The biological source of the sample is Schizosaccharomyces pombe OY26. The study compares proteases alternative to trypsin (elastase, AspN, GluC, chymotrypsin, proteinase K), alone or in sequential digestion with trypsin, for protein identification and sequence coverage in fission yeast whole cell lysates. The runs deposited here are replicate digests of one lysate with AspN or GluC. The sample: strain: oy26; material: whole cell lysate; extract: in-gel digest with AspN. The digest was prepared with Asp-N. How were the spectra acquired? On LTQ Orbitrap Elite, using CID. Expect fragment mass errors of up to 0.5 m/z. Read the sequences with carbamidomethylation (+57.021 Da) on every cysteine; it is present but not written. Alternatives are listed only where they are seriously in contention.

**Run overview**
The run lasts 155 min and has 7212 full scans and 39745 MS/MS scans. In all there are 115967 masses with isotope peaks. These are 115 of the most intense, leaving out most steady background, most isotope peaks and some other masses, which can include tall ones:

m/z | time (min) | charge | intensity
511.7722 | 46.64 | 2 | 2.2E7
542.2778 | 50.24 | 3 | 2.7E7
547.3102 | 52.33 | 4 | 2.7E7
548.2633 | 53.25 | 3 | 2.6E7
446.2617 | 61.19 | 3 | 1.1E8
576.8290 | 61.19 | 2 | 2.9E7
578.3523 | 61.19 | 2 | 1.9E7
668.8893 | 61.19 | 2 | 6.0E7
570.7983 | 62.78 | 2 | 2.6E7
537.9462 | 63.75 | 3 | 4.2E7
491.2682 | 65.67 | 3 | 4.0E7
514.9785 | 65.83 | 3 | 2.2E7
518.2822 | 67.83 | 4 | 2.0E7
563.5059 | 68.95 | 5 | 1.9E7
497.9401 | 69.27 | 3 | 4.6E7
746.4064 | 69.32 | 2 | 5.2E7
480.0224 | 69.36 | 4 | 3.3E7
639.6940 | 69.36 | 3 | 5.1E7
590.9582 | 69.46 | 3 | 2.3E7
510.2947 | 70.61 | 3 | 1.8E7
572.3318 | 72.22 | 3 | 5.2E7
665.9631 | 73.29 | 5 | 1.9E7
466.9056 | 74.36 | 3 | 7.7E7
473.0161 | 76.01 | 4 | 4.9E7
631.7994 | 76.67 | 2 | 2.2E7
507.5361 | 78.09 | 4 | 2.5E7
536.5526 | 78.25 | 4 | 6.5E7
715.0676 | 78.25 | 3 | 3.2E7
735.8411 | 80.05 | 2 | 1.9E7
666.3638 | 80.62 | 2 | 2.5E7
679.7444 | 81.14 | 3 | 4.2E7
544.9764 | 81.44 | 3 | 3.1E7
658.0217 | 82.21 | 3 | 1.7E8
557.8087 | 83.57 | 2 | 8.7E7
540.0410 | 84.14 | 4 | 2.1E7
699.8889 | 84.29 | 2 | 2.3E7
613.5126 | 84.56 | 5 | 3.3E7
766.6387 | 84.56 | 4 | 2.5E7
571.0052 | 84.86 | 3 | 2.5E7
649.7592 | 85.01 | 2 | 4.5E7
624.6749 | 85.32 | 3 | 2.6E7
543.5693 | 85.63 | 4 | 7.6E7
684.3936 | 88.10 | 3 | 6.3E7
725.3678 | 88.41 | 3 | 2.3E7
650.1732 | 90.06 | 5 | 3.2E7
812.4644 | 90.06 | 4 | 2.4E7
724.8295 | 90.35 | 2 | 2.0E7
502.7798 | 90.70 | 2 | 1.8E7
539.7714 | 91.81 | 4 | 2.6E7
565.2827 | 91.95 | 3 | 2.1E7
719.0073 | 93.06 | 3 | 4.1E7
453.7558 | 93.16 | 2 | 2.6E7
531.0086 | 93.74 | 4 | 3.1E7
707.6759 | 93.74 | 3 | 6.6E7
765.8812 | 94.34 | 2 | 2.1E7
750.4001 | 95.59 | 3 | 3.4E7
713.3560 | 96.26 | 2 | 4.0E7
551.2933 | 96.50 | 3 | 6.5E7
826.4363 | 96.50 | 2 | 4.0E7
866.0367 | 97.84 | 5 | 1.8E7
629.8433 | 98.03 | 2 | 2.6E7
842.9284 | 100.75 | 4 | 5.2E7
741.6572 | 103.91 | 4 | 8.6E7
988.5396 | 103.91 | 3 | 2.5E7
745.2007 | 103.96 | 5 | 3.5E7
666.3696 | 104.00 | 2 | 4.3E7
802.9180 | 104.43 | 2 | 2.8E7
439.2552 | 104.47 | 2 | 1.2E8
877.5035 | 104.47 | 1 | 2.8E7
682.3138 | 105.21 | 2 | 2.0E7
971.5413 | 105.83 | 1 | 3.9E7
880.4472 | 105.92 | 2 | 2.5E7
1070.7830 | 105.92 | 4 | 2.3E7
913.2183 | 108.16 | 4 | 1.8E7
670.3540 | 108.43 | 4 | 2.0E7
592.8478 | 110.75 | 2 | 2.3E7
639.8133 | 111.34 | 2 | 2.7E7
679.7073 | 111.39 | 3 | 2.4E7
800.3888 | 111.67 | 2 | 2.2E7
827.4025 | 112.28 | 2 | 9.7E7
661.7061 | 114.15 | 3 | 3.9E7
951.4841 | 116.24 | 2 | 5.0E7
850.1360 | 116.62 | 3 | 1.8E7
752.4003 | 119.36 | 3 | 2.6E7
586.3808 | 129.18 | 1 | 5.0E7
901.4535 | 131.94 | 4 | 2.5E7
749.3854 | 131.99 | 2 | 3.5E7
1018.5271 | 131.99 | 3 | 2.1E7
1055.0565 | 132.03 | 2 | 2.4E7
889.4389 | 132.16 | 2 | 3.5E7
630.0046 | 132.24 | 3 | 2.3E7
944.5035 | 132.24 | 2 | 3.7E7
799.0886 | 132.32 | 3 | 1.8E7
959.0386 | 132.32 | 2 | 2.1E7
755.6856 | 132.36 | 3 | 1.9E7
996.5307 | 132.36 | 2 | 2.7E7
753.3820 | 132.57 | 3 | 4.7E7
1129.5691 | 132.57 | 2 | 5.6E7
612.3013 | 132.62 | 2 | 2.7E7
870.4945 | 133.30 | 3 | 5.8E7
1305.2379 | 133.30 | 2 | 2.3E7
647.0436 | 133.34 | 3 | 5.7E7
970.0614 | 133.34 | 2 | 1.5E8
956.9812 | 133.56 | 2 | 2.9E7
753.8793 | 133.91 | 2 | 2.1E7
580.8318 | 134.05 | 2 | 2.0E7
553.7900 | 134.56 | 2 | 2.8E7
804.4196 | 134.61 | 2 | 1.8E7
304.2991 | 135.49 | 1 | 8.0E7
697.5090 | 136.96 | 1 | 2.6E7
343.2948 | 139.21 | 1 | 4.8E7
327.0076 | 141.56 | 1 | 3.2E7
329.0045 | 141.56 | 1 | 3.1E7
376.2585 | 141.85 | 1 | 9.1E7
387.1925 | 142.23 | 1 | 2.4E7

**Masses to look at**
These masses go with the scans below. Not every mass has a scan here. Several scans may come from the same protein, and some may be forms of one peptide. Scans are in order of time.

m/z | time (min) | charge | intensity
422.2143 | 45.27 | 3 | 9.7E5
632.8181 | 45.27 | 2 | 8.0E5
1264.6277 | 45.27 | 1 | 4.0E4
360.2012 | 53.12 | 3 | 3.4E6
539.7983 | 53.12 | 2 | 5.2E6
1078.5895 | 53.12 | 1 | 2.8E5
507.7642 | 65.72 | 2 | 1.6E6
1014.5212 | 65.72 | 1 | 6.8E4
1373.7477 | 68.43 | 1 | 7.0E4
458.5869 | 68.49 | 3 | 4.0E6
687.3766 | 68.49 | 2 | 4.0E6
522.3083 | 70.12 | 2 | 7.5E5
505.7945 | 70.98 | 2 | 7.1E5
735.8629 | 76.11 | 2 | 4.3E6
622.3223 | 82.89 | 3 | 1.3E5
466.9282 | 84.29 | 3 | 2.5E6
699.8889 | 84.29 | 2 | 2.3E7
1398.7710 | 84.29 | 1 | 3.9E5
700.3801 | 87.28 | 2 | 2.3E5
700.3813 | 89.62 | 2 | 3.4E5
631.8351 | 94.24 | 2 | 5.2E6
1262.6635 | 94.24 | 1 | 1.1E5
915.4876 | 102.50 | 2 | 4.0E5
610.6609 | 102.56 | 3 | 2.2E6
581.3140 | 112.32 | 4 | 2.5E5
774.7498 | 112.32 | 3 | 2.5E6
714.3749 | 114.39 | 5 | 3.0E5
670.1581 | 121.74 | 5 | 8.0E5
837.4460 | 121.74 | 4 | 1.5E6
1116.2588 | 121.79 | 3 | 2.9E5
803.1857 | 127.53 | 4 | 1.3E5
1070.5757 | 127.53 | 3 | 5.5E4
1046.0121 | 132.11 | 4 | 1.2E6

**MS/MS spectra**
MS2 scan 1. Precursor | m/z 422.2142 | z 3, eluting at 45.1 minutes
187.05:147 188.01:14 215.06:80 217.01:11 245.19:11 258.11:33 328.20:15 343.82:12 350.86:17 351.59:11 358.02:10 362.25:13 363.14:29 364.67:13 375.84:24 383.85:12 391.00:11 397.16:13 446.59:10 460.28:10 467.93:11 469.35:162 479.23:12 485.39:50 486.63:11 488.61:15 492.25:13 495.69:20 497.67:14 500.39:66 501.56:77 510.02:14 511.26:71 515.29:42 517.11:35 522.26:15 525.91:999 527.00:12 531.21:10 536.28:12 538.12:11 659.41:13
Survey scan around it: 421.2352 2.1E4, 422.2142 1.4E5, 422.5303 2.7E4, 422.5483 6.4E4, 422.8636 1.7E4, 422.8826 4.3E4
Ions assigned:
ion	m/z
y4	515.29
y4 2+	258.11
y8 2+	469.35
y9 2+ +L	525.91
b2 +DV	215.06
b7 2+	375.84
a2	187.05
Best candidate: DVLVHGEPERN
Est. probability: 0.99
Source protein: Probable 5-methyltetrahydropteroyltriglutamate--homocysteine methyltransferase (met26, Q9UT19)

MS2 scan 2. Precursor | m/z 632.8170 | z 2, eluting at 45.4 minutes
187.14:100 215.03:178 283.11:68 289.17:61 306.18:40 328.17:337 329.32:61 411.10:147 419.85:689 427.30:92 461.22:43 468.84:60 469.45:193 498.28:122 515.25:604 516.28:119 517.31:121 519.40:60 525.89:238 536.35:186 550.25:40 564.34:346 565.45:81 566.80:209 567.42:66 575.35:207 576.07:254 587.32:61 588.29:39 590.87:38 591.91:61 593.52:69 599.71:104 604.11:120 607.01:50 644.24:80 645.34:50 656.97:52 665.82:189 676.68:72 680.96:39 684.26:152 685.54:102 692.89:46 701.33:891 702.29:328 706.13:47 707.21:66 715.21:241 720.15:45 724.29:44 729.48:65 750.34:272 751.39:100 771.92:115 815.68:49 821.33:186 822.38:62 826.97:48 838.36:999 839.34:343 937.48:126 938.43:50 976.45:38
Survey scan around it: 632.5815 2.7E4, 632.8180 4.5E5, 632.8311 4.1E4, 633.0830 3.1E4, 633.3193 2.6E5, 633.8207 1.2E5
Same neutral mass as scan 1, in a different charge state and at about the same time. Shared peaks include scan 1's b2, y4, y8 2+ and y9 2+.
Ions assigned:
ion	m/z
y2 +RN	289.17
y4 +PE	515.25
y5 +E	644.24
y6 +G	701.33
y7 +H	838.36
y7 2+	419.85
y8 +V	937.48
y8 2+	469.45
y9 2+ +L	525.89
y10 2+ +V	575.35
b2 +DV	215.03
b3 +L	328.17
b4 +V	427.30
b5 +H	564.34
b7 +GE	750.34
b9 +PE	976.45
y4-NH3	498.28
y6-NH3	684.26
y7-NH3	821.33
a2	187.14
a5	536.35
y4 isotope	516.28
b5 isotope	565.45
y6 isotope	702.29
b7 isotope	751.39
y7-NH3 isotope	822.38
y7 isotope	839.34
y8 isotope	938.43
Best candidate: DVLVHGEPERN
Est. probability: 0.99
Source protein: Probable 5-methyltetrahydropteroyltriglutamate--homocysteine methyltransferase (met26, Q9UT19)

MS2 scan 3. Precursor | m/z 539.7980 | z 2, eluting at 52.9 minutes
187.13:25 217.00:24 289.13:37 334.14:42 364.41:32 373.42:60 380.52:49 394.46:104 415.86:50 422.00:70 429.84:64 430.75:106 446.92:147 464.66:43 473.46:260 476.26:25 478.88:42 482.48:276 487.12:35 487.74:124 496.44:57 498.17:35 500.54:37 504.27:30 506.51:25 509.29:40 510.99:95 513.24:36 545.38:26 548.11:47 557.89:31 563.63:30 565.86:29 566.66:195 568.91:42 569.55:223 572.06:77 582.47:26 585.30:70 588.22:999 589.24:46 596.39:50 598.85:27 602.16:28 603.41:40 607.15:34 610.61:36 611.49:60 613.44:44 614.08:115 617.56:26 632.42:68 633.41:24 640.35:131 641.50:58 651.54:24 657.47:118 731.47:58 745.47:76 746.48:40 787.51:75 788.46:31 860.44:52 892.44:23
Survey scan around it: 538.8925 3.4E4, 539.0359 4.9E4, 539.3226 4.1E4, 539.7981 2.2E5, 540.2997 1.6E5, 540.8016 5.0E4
Ions assigned:
ion	m/z
y4	476.26
y5 +R	632.42
y6 +I	745.47
y7 2+ +F	446.92
y8 2+ +A	482.48
b2 +DA	187.13
b3 +F	334.14
b5 +IR	603.41
b6 +K	731.47
b7 +E	860.44
b7 2+	430.75
y8-H2O 2+	473.46
b5-H2O	585.30
y5 isotope	633.41
y6 isotope	746.48
Best candidate: DAFIRKEIS
Est. probability: 0.99
Source protein: Probable 5-methyltetrahydropteroyltriglutamate--homocysteine methyltransferase (met26, Q9UT19)

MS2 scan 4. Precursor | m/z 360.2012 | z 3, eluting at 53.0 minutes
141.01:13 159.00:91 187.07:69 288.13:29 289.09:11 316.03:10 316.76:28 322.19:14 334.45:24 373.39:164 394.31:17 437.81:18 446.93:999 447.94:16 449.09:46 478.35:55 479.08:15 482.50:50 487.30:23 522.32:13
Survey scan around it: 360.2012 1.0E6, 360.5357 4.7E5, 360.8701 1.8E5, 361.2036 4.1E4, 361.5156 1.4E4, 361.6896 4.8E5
Same neutral mass as scan 3, in a different charge state and at about the same time. The peaks in common include scan 3's b2, y7 2+ and y8 2+.
Ions assigned:
ion	m/z
y5 2+	316.76
y6 2+ +I	373.39
y7 2+ +F	446.93
y8 2+ +A	482.50
b2 +DA	187.07
b8 2+	487.30
b8-H2O 2+	478.35
a2	159.00
Best candidate: DAFIRKEIS
Est. probability: 0.99
Source protein: Probable 5-methyltetrahydropteroyltriglutamate--homocysteine methyltransferase (met26, Q9UT19)

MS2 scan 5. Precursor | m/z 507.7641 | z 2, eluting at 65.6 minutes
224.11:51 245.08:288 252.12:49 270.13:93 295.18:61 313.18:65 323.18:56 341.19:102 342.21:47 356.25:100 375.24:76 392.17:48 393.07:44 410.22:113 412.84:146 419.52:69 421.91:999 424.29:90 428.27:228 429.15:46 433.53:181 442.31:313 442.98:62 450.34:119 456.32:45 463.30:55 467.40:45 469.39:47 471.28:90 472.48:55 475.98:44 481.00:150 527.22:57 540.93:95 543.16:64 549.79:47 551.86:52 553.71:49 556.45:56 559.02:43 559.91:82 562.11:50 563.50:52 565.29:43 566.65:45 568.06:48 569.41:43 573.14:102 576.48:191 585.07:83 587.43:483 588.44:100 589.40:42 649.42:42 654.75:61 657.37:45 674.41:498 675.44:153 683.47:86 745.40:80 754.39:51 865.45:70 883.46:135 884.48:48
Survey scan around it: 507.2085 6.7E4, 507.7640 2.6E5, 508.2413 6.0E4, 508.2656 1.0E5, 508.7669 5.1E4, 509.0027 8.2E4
Ions assigned:
ion	m/z
y5	587.43
y6 +S	674.41
y7 +A	745.40
y8 2+ +P	421.91
y9 2+ +G	450.34
b3 +DGP	270.13
b4 +A	341.19
b5 +S	428.27
b6 +V	527.22
b7 +R	683.47
b8 +A	754.39
b9 +E	883.46
b9 2+	442.31
y4-NH3	471.28
y5-H2O	569.41
y6-NH3	657.37
b3-H2O	252.12
b4-H2O	323.18
b5-H2O	410.22
b9-H2O	865.45
a4	313.18
b5 isotope	429.15
y5 isotope	588.44
y6 isotope	675.44
b9 isotope	884.48
Best candidate: DGPASVRAEL
Est. probability: 0.99
Source protein: Probable 5-methyltetrahydropteroyltriglutamate--homocysteine methyltransferase (met26, Q9UT19)

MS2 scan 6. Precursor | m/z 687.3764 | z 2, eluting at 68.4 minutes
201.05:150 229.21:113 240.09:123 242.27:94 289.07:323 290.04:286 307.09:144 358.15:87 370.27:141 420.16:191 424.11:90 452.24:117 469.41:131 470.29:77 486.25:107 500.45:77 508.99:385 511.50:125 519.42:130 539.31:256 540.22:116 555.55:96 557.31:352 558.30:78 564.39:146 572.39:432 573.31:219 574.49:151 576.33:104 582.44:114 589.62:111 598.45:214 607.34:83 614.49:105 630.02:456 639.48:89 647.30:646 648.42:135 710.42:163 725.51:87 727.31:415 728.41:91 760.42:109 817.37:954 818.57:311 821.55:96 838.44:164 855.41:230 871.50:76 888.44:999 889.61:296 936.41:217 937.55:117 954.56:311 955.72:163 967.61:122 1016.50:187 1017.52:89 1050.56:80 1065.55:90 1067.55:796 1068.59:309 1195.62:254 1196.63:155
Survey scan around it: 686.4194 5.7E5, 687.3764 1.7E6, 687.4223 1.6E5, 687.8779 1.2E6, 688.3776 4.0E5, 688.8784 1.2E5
Ions assigned:
ion	m/z
y2 +QC	307.09
y3 +I	420.16
y5 +KV	647.30
y6 +I	760.42
y7 +G	817.37
y8 +A	888.44
y9 +K	1016.50
y9 2+	508.99
y11 2+ +LE	630.02
b3 +DLE	358.15
b4 +K	486.25
b5 +A	557.31
b7 +GI	727.31
b8 +K	855.41
b9 +V	954.56
b10 +I	1067.55
b11 +Q	1195.62
b11 2+	598.45
y2-H2O	289.07
y8-NH3	871.50
y9-NH3 2+	500.45
b8-NH3	838.44
b9-H2O	936.41
b10-NH3	1050.56
a2	201.05
b5 isotope	558.30
y5 isotope	648.42
b7 isotope	728.41
y8 isotope	889.61
b9-H2O isotope	937.55
b9 isotope	955.72
y9 isotope	1017.52
b10 isotope	1068.59
b11 isotope	1196.63
Best candidate: DLEKAGIKVIQC
Est. probability: 0.99
Source protein: Probable 5-methyltetrahydropteroyltriglutamate--homocysteine methyltransferase (met26, Q9UT19)

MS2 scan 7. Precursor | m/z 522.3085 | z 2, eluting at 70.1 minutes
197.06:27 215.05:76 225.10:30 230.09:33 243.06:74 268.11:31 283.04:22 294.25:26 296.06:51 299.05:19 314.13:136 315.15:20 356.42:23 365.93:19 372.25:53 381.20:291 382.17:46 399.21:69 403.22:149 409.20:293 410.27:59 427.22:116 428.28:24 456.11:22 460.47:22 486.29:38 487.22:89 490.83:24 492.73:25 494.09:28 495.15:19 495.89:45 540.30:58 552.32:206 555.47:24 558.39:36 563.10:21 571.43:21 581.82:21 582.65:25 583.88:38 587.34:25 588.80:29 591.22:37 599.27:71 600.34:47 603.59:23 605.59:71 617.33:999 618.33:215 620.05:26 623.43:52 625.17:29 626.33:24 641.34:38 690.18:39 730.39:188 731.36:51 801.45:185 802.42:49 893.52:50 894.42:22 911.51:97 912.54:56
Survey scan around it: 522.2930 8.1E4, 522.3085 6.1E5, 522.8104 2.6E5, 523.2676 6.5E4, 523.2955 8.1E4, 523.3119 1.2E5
Ions assigned:
ion	m/z
y4	403.22
y6 +LT	617.33
y7 +I	730.39
y8 +A	801.45
b2 +EL	243.06
b3 +A	314.13
b4 +I	427.22
b5 +L	540.30
b6 +T	641.34
b9 +KAA	911.51
y5-H2O	486.29
y5-NH3	487.22
y6-H2O	599.27
b2-H2O	225.10
b3-H2O	296.06
b4-H2O	409.20
b6-H2O	623.43
b9-H2O	893.52
a2	215.05
a4	399.21
b4-H2O isotope	410.27
b4 isotope	428.28
y6 isotope	618.33
y7 isotope	731.36
y8 isotope	802.42
b9 isotope	912.54
Best candidate: ELAILTKAAN
Est. probability: 0.99
Source protein: Probable 5-methyltetrahydropteroyltriglutamate--homocysteine methyltransferase (met26, Q9UT19)

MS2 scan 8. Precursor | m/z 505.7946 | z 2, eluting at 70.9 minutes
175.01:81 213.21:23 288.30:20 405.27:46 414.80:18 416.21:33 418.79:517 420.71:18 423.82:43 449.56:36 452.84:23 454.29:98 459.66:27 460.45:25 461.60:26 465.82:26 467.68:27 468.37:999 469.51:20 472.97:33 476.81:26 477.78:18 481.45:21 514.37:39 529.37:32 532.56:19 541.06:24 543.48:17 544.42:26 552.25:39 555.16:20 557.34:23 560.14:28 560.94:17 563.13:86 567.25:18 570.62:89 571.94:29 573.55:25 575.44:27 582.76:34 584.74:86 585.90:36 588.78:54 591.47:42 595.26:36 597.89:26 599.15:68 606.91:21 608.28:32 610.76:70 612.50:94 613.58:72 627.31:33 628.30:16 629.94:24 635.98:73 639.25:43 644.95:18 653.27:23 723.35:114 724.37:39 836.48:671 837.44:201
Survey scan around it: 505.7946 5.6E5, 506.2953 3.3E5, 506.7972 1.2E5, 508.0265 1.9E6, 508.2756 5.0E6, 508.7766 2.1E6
Ions assigned:
ion	m/z
y2 +VG	175.01
y6	595.26
b3 +CVR	416.21
b6 +PPI	723.35
b7 +I	836.48
b7 2+	418.79
b8 2+ +V	468.37
b6 isotope	724.37
b7 isotope	837.44
Best candidate: CVRPPIIVG
Est. probability: 0.99
Source protein: Probable 5-methyltetrahydropteroyltriglutamate--homocysteine methyltransferase (met26, Q9UT19)

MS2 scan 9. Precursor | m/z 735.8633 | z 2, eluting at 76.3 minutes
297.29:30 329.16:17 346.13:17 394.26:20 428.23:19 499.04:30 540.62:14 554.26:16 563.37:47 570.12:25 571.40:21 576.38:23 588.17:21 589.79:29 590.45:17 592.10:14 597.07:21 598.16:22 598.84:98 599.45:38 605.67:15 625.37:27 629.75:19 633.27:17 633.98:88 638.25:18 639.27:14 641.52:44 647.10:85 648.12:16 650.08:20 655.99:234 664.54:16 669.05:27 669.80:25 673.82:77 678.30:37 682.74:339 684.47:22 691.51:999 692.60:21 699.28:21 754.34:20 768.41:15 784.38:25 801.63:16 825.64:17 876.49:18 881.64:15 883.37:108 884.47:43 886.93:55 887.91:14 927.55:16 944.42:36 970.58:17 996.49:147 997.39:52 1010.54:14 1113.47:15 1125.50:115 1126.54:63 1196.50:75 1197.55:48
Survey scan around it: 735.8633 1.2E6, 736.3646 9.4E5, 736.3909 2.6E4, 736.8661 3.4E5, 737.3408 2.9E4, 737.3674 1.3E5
Compared with scan 5, this peptide measures about 456.20 Da heavier. Recurring here: scan 5's b8 and b9. Shifted by that mass, divided by the ion's charge: that scan's y9 2+ to 678.30 (y14 2+ here).
Ions assigned:
ion	m/z
y4	346.13
y6 +LE	588.17
y9 +RAE	944.42
y14 2+	678.30
b8	754.34
b9 +E	883.37
b10 +L	996.49
b11 +E	1125.50
b12 +A	1196.50
b12 2+	598.84
b13 2+ +N	655.99
b14 2+ +A	691.51
y7-H2O	699.28
b14-H2O 2+ or b14-NH3 2+	682.74
b9 isotope	884.47
b10 isotope	997.39
b11 isotope	1126.54
b12 isotope	1197.55
Best candidate: DGPASVRAELEANAA
Est. probability: 0.99
Source protein: Probable 5-methyltetrahydropteroyltriglutamate--homocysteine methyltransferase (met26, Q9UT19)

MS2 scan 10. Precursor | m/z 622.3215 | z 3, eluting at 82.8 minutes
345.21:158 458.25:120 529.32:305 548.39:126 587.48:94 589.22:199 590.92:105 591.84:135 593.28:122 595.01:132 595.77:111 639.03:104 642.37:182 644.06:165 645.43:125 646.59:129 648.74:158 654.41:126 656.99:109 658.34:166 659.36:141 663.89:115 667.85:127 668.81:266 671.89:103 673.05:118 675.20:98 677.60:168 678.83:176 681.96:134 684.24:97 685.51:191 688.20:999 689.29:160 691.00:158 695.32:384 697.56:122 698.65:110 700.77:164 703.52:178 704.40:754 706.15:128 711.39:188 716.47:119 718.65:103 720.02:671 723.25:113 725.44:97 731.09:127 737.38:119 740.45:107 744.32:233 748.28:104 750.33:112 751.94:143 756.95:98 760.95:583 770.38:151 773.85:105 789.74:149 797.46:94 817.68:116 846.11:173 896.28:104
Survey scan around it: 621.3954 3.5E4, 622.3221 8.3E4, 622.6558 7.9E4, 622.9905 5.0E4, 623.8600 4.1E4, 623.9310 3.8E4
Ions assigned:
ion	m/z
y3 +GLR	345.21
y4 +L	458.25
y5 +A	529.32
y6 +I	642.37
y7 +Q	770.38
b8	896.28
b10 2+ +AQ	548.39
b12 2+ +QI	668.81
b13 2+ +A	704.40
b14 2+ +L	760.95
b16 2+ +GL	846.11
b13-H2O 2+	695.32
Best candidate: DDVHDSVQAQQIALGLR
Est. probability: 0.99
Source protein: Probable 5-methyltetrahydropteroyltriglutamate--homocysteine methyltransferase (met26, Q9UT19)

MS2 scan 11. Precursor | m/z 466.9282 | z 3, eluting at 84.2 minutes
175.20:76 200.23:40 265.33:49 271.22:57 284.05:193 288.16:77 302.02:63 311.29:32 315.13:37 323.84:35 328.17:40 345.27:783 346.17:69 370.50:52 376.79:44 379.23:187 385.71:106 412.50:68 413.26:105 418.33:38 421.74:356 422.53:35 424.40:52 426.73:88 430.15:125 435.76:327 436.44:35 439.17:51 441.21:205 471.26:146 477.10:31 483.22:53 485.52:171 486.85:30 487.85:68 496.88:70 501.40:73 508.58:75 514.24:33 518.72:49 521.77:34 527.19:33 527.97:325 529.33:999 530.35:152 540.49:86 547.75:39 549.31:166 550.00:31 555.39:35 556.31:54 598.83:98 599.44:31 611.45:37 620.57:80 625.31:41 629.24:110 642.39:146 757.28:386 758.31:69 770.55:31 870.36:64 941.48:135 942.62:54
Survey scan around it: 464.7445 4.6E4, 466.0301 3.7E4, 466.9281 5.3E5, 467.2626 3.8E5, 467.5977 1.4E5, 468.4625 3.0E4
Relative to scan 10, the neutral mass is about 466.18 Da lighter. The peaks in common include that scan's y3, y5 and y7. Shifted by that mass, divided by the ion's charge: that scan's b8 to 430.15 (b4 here), b10 2+ to 315.13 (b6 2+ here), b12 2+ to 435.76 (b8 2+ here), b13 2+ to 471.26 (b9 2+ here), b14 2+ to 527.97 (b10 2+ here).
Ions assigned:
ion	m/z
y2 +LR	288.16
y3 +G	345.27
y5 +AL	529.33
y7 +QI	770.55
y7 2+	385.71
y9 2+ +AQ	485.52
y10 2+ +Q	549.31
y11 2+ +V	598.83
b3 +DSV	302.02
b4 +Q	430.15
b6 +AQ	629.24
b6 2+	315.13
b7 +Q	757.28
b7 2+	379.23
b8 +I	870.36
b8 2+	435.76
b9 +A	941.48
b9 2+	471.26
b10 2+ +L	527.97
b11 2+ +G	556.31
y3-NH3	328.17
b3-H2O	284.05
b5-H2O	483.22
b8-H2O 2+	426.73
y4-NH3 or y8-NH3 2+	441.21
y6 or y12 2+	642.39
y5 isotope	530.35
b7 isotope	758.31
b9 isotope	942.62
Best candidate: DSVQAQQIALGLR
Est. probability: 0.99
Source protein: Probable 5-methyltetrahydropteroyltriglutamate--homocysteine methyltransferase (met26, Q9UT19)

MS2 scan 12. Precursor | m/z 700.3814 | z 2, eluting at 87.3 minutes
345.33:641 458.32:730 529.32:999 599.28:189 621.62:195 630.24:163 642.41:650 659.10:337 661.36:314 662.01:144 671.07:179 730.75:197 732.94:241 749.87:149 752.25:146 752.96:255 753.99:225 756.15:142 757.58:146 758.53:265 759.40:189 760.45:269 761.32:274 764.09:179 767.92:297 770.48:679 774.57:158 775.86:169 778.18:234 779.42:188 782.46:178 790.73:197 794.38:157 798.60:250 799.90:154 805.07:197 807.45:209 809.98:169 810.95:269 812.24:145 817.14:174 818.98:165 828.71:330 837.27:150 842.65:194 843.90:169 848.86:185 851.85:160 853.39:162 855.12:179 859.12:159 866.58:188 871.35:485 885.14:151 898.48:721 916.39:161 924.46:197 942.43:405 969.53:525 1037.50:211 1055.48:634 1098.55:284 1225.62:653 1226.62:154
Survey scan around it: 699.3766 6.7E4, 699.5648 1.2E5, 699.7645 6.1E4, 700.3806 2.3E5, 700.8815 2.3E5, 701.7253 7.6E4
Compared with scan 11, the neutral mass is about 0.99 Da heavier. The peaks in common include that scan's y3, y5, y7 and y11 2+.
Ions assigned:
ion	m/z
y3 +GLR	345.33
y4 +L	458.32
y5 +A	529.32
y6 +I	642.41
y7 +Q	770.48
y8 +Q	898.48
y9 +A	969.53
y10 +Q(+0.98)	1098.55
y11 2+ +V	599.28
b6	630.24
b8 +QI	871.35
b9 +A	942.43
b10 +L	1055.48
b12 +GL	1225.62
b8-H2O	853.39
b9-H2O	924.46
b10-H2O	1037.50
b12 isotope	1226.62
Best candidate: DSVQ(+0.98)AQQIALGLR
Est. probability: 0.99
Source protein: Probable 5-methyltetrahydropteroyltriglutamate--homocysteine methyltransferase (met26, Q9UT19)

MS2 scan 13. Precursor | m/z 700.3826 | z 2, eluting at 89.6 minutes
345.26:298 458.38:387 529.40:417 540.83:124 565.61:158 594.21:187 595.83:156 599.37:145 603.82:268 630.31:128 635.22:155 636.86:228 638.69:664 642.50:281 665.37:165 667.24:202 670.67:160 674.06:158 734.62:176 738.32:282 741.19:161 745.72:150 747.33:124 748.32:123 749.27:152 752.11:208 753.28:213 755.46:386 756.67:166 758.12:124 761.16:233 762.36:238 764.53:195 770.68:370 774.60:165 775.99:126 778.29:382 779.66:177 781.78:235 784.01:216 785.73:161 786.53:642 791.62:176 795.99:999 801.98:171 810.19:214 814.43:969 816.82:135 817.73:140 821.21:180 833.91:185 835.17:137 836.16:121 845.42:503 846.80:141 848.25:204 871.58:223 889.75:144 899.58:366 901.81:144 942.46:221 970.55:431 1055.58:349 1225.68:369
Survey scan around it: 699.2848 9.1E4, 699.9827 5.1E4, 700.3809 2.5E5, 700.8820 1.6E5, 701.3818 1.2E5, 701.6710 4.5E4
Same precursor as scan 12, but 2 min later. A modification may sit on another residue here, which would move the fragments between the two sites. The peaks in common include that scan's b10, b12, y3, y4, y5, y6, y7 and y11 2+.
Ions assigned:
ion	m/z
y3 +GLR	345.26
y4 +L	458.38
y5 +A	529.40
y6 +I	642.50
y7 +Q	770.68
y8 +Q(+0.98)	899.58
y9 +A	970.55
y11 2+ +VQ	599.37
b6	630.31
b8 +QI	871.58
b9 +A	942.46
b10 +L	1055.58
b12 +GL	1225.68
Best candidate: DSVQAQ(+0.98)QIALGLR
Est. probability: 0.98
Source protein: Probable 5-methyltetrahydropteroyltriglutamate--homocysteine methyltransferase (met26, Q9UT19)

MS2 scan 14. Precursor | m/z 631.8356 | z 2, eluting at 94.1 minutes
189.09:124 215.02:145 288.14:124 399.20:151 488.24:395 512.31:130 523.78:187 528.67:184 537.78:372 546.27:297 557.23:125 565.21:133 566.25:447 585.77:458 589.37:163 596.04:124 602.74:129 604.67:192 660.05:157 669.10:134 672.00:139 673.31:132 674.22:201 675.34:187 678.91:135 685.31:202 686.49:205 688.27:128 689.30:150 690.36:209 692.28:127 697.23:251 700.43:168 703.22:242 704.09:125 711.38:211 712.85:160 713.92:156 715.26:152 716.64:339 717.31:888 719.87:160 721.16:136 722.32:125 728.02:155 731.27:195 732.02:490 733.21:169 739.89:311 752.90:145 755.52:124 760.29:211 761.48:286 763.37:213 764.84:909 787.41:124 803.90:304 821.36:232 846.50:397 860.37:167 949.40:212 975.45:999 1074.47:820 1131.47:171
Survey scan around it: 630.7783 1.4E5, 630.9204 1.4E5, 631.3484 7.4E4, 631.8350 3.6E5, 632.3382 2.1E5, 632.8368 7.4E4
Ions assigned:
ion	m/z
y2 +GL	189.09
y3 +V	288.14
y5 +EE	546.27
y6 +Q	674.22
y7 +F	821.36
y8 +K	949.40
b2 +DV	215.02
b5 +VKF	589.37
b6 +Q	717.31
b7 +E	846.50
b8 +E	975.45
b8 2+	488.24
b9 +V	1074.47
b9 2+	537.78
b10 +G	1131.47
b10 2+	566.25
y4-H2O	399.20
Best candidate: DVVKFQEEVGL
Est. probability: 0.99
Source protein: Probable 5-methyltetrahydropteroyltriglutamate--homocysteine methyltransferase (met26, Q9UT19)

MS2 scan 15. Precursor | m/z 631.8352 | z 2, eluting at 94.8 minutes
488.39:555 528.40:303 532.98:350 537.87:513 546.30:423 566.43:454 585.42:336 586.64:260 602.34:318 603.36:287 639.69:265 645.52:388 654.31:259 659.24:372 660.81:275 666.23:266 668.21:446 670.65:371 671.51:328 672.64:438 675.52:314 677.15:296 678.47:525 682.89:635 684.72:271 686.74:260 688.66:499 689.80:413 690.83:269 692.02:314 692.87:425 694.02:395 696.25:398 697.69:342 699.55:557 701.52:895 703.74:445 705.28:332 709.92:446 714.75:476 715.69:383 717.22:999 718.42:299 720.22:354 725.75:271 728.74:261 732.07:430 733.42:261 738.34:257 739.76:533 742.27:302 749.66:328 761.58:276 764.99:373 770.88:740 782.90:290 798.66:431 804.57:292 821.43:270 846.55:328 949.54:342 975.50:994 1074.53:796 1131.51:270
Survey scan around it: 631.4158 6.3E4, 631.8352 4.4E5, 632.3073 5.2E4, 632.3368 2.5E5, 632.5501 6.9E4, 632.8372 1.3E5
Same precursor as scan 14. Recurring here: that scan's b7, b8, b9, b10, y5, y7 and y8.
Ions assigned:
ion	m/z
y5	546.30
y7 +FQ	821.43
y8 +K	949.54
b7	846.55
b8 +E	975.50
b9 +V	1074.53
b10 +G	1131.51
Best candidate: DVVKFQEEVGL
Est. probability: 0.99
Source protein: Probable 5-methyltetrahydropteroyltriglutamate--homocysteine methyltransferase (met26, Q9UT19)

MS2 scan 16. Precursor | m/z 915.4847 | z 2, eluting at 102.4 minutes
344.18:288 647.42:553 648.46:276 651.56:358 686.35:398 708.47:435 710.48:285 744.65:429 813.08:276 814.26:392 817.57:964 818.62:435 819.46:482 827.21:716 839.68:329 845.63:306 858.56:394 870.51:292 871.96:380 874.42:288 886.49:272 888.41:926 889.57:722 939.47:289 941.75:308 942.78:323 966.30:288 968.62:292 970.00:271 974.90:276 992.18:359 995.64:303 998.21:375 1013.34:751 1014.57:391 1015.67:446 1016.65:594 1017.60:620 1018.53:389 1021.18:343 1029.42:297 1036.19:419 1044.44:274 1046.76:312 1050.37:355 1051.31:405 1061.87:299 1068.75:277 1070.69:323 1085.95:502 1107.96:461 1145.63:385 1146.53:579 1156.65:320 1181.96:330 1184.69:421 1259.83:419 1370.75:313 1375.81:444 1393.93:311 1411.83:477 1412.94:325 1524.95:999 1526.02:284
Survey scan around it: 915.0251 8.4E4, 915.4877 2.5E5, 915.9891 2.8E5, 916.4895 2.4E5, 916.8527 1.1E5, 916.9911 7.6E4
Compared with scan 6, this peptide measures about 456.22 Da heavier. Recurring here: scan 6's y5, y7, y8 and y9. Moved by the same mass: scan 6's b3 to 814.26 (b7 here).
Ions assigned:
ion	m/z
y5	647.42
y7 +GI	817.57
y8 +A	888.41
y9 +K	1016.65
y10 +E	1145.63
b3 +DEV	344.18
b7	814.26
b10 +KAG	1070.69
y8-H2O	870.51
y5 isotope	648.46
y7 isotope	818.62
Best candidate: DEVLDLEKAGIKVIQC
Est. probability: 0.90
Source protein: Probable 5-methyltetrahydropteroyltriglutamate--homocysteine methyltransferase (met26, Q9UT19)

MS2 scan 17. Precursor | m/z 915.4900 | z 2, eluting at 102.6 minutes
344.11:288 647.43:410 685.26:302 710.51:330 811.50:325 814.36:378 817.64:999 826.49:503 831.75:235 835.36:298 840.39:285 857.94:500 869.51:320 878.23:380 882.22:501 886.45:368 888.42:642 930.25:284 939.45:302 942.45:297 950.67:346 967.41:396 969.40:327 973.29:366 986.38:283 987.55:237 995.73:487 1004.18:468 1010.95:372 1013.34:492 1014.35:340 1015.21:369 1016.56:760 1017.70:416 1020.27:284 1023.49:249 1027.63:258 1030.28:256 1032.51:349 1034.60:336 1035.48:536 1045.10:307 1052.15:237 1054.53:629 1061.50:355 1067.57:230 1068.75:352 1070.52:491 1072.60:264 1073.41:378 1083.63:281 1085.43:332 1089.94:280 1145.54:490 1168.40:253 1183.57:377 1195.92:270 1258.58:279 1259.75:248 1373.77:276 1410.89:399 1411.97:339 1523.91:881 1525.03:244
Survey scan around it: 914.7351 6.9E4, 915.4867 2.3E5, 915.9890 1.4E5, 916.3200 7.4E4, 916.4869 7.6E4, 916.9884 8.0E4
Same precursor as scan 16 and at about the same time. The peaks in common include scan 16's b3, b7, b10, y5, y8, y9 and y10.
Ions assigned:
ion	m/z
y5	647.43
y8 +AGI	888.42
y9 +K	1016.56
y10 +E	1145.54
y11 +L	1258.58
y12 +D	1373.77
y15 2+ +EVL	857.94
b3 +DEV	344.11
b6 +LDL	685.26
b7 +E	814.36
b8 +K	942.45
b9 +A	1013.34
b10 +G	1070.52
b11 +I	1183.57
b13 +KV	1410.89
b14 +I	1523.91
b9 isotope	1014.35
y9 isotope	1017.70
y11 isotope	1259.75
b13 isotope	1411.97
b14 isotope	1525.03
Best candidate: DEVLDLEKAGIKVIQC
Est. probability: 0.99
Source protein: Probable 5-methyltetrahydropteroyltriglutamate--homocysteine methyltransferase (met26, Q9UT19)

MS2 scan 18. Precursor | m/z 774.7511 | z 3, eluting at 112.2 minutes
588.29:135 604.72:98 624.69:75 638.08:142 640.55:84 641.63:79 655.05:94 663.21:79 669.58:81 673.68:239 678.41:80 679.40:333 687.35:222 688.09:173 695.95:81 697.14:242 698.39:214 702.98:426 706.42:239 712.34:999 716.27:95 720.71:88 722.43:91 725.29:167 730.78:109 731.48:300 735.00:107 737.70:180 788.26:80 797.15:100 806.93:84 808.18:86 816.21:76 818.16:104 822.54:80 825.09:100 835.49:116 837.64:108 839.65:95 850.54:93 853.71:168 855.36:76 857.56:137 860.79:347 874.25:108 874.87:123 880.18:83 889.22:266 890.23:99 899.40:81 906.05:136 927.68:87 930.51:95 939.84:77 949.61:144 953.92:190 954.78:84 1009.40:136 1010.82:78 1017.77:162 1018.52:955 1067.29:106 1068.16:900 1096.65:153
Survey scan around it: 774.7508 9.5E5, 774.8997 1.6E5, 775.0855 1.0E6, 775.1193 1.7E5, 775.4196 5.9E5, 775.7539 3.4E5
Ions assigned:
ion	m/z
y8	949.61
y15 2+	860.79
b6	731.48
b11 2+	638.08
b14 2+ +VKF	825.09
b15 2+ +Q	889.22
b16 2+ +E	953.92
b17 2+ +E	1018.52
b17 3+	679.40
b18 3+ +V	712.34
b12-H2O 2+	678.41
b14-H2O 2+	816.21
Best candidate: DAFIRKEISDVVKFQEEVGL
Est. probability: 0.99
Source protein: Probable 5-methyltetrahydropteroyltriglutamate--homocysteine methyltransferase (met26, Q9UT19)

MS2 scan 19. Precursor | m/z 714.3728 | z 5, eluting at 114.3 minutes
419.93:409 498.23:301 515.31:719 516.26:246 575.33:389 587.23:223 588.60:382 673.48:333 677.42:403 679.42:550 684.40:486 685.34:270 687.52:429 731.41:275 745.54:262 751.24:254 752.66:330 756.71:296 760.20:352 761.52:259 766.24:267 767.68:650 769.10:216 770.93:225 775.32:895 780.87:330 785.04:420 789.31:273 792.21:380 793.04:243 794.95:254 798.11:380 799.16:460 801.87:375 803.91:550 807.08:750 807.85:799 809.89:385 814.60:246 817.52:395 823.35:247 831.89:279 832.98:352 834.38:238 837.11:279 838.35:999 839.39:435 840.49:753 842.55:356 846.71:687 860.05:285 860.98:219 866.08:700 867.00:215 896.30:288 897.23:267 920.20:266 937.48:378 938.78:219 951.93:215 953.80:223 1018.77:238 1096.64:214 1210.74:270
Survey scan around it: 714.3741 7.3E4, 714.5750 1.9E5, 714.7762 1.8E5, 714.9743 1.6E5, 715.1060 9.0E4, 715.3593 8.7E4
Against scan 2, the neutral mass is about 2303.21 Da heavier. The peaks in common include scan 2's y4, y7 and y8.
Ions assigned:
ion	m/z
y4	515.31
y7 +HGE	838.35
y8 +V	937.48
y15 2+	831.89
y16 2+ +E	896.30
y22 3+	837.11
y23 3+ +S	866.08
b6	731.41
b10 2+	588.60
b12 2+ +VV	687.52
b16 2+	953.80
b20 3+	769.10
y4 isotope	516.26
y7 isotope	839.39
Best candidate: DAFIRKEISDVVKFQEEVGLDVLVHGEPERN
Est. probability: 0.99
Source protein: Probable 5-methyltetrahydropteroyltriglutamate--homocysteine methyltransferase (met26, Q9UT19)

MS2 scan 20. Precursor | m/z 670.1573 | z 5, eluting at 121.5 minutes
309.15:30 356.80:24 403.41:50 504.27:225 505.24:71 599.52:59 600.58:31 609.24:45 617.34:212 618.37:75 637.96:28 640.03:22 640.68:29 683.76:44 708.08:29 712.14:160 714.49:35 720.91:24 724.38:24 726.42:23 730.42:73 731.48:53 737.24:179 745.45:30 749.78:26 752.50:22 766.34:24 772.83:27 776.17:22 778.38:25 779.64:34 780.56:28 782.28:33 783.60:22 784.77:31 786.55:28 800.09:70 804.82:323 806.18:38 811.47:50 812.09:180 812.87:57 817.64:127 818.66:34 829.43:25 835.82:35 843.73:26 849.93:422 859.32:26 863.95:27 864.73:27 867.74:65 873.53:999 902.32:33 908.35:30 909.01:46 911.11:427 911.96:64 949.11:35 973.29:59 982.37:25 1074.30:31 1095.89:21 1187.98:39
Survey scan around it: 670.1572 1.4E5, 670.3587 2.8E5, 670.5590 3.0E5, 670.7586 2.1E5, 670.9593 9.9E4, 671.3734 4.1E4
Ions assigned:
ion	m/z
y5	504.27
y6 +L	617.34
y7 +I	730.42
b20 3+	812.09
b22 3+ +LA	873.53
b23 3+ +I	911.11
b14-H2O 2+ or b21 3+	849.93
y5 isotope	505.24
y6 isotope	618.37
Best candidate: DQINPEIKRWFAFAVEKCAELAILTKAAN
Est. probability: 0.99
Source protein: Probable 5-methyltetrahydropteroyltriglutamate--homocysteine methyltransferase (met26, Q9UT19)

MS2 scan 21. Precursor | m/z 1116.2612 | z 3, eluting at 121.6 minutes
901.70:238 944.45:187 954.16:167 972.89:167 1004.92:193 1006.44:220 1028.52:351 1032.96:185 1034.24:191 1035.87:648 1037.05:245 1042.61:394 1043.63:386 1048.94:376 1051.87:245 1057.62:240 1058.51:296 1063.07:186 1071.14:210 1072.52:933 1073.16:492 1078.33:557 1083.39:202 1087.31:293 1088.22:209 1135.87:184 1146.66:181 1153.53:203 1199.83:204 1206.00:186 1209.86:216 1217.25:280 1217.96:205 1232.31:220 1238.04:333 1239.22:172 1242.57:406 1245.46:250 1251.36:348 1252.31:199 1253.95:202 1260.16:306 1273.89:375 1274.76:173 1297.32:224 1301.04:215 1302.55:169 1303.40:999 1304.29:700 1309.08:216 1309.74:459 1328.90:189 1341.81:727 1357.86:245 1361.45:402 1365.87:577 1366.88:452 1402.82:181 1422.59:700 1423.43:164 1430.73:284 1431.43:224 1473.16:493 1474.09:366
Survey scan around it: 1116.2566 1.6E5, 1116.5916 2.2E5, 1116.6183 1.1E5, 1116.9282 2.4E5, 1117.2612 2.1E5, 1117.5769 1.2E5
Ions assigned:
ion	m/z
y13	1402.82
y19 2+	1034.24
b20 2+	1217.25
b21 2+ +L	1273.89
b22 2+ +A	1309.08
b23 2+ +I	1365.87
b24 2+ +L	1422.59
b25 2+ +T	1473.16
Best candidate: DQINPEIKRWFAFAVEKCAELAILTKAAN
Est. probability: 0.90
Source protein: Probable 5-methyltetrahydropteroyltriglutamate--homocysteine methyltransferase (met26, Q9UT19)

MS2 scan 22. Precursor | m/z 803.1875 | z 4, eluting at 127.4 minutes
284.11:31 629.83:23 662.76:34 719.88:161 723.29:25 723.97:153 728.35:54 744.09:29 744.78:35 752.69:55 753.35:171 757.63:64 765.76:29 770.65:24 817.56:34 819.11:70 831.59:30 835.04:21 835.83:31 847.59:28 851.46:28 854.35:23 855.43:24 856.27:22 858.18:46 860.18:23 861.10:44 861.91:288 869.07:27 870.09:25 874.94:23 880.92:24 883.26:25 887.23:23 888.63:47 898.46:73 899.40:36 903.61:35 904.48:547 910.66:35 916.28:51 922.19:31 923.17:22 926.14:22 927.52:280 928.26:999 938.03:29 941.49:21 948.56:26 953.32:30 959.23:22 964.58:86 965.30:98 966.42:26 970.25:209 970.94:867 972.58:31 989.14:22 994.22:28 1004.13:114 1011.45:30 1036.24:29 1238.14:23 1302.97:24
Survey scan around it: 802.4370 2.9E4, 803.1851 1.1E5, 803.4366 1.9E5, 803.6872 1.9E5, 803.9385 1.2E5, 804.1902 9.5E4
Ions assigned:
ion	m/z
y8	888.63
y15 2+	858.18
y19 3+	719.88
y25 3+	927.52
y26 3+ +Q	970.25
b9	941.49
b3-H2O	284.11
y26-H2O 3+ or y26-NH3 3+	964.58
Best candidate: DSVQAQQIALGLRDEVLDLEKAGIKVIQC
Est. probability: 0.98
Source protein: Probable 5-methyltetrahydropteroyltriglutamate--homocysteine methyltransferase (met26, Q9UT19)

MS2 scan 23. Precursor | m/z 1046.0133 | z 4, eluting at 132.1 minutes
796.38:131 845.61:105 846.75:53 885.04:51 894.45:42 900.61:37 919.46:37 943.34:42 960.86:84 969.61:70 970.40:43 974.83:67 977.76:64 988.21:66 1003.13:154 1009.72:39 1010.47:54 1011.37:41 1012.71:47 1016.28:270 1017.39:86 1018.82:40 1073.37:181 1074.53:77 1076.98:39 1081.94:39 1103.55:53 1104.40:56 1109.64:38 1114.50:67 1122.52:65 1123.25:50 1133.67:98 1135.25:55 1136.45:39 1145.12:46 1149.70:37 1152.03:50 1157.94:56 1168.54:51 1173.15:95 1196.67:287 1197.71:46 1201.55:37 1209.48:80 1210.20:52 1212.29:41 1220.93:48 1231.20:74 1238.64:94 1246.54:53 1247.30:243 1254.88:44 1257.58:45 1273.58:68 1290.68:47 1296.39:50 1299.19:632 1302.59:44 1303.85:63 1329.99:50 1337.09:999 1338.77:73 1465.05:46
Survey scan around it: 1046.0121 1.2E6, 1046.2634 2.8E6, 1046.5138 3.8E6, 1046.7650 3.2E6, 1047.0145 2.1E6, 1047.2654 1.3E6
Ions assigned:
ion	m/z
y18 2+	1016.28
y19 2+ +N	1073.37
y21 2+ +TV	1173.15
y30 3+	1133.67
b10	1257.58
b14 2+	845.61
b21 2+	1247.30
b30 3+	1196.67
Best candidate: DMVQYFGERMEGFVFTVNGWVQSYGSRCVRPPIIVG
Est. probability: 0.90
Source protein: Probable 5-methyltetrahydropteroyltriglutamate--homocysteine methyltransferase (met26, Q9UT19)

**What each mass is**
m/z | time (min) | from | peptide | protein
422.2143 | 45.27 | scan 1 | DVLVHGEPERN | met26
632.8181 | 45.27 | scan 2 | DVLVHGEPERN | met26
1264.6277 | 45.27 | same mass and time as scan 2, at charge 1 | DVLVHGEPERN | met26
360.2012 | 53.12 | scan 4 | DAFIRKEIS | met26
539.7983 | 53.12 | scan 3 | DAFIRKEIS | met26
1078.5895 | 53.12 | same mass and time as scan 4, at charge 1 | DAFIRKEIS | met26
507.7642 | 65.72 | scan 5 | DGPASVRAEL | met26
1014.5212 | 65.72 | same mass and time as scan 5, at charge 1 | DGPASVRAEL | met26
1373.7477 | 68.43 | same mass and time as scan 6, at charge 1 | DLEKAGIKVIQC | met26
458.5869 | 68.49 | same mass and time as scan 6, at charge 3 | DLEKAGIKVIQC | met26
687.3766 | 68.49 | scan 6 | DLEKAGIKVIQC | met26
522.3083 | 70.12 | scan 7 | ELAILTKAAN | met26
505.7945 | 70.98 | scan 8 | CVRPPIIVG | met26
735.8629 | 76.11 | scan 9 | DGPASVRAELEANAA | met26
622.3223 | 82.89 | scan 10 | DDVHDSVQAQQIALGLR | met26
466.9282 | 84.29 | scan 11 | DSVQAQQIALGLR | met26
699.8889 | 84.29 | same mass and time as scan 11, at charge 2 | DSVQAQQIALGLR | met26
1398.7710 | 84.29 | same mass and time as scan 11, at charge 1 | DSVQAQQIALGLR | met26
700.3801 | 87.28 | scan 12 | DSVQ(+0.98)AQQIALGLR | met26
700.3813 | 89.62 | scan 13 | DSVQAQ(+0.98)QIALGLR | met26
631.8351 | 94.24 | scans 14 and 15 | DVVKFQEEVGL | met26
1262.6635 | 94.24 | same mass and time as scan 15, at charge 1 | DVVKFQEEVGL | met26
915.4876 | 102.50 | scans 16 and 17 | DEVLDLEKAGIKVIQC | met26
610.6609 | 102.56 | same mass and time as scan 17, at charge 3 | DEVLDLEKAGIKVIQC | met26
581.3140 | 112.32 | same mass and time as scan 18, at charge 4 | DAFIRKEISDVVKFQEEVGL | met26
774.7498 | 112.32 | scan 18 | DAFIRKEISDVVKFQEEVGL | met26
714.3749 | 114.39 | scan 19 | DAFIRKEISDVVKFQEEVGLDVLVHGEPERN | met26
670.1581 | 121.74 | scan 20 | DQINPEIKRWFAFAVEKCAELAILTKAAN | met26
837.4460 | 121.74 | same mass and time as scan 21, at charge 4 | DQINPEIKRWFAFAVEKCAELAILTKAAN | met26
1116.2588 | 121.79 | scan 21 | DQINPEIKRWFAFAVEKCAELAILTKAAN | met26
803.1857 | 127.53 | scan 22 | DSVQAQQIALGLRDEVLDLEKAGIKVIQC | met26
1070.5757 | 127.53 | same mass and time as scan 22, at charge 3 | DSVQAQQIALGLRDEVLDLEKAGIKVIQC | met26
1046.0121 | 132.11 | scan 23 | DMVQYFGERMEGFVFTVNGWVQSYGSRCVRPPIIVG | met26

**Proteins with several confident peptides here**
- Scans 1, 2, 3, 4, 5, 6, 7, 8, 9, 10, 11, 12, 13, 14, 15, 16, 17, 18, 19, 20, 21, 22 and 23: 16 peptides of Probable 5-methyltetrahydropteroyltriglutamate--homocysteine methyltransferase (met26, Q9UT19). These scans cover residues 344-387, 469-535 and 577-609 of its 764 residues.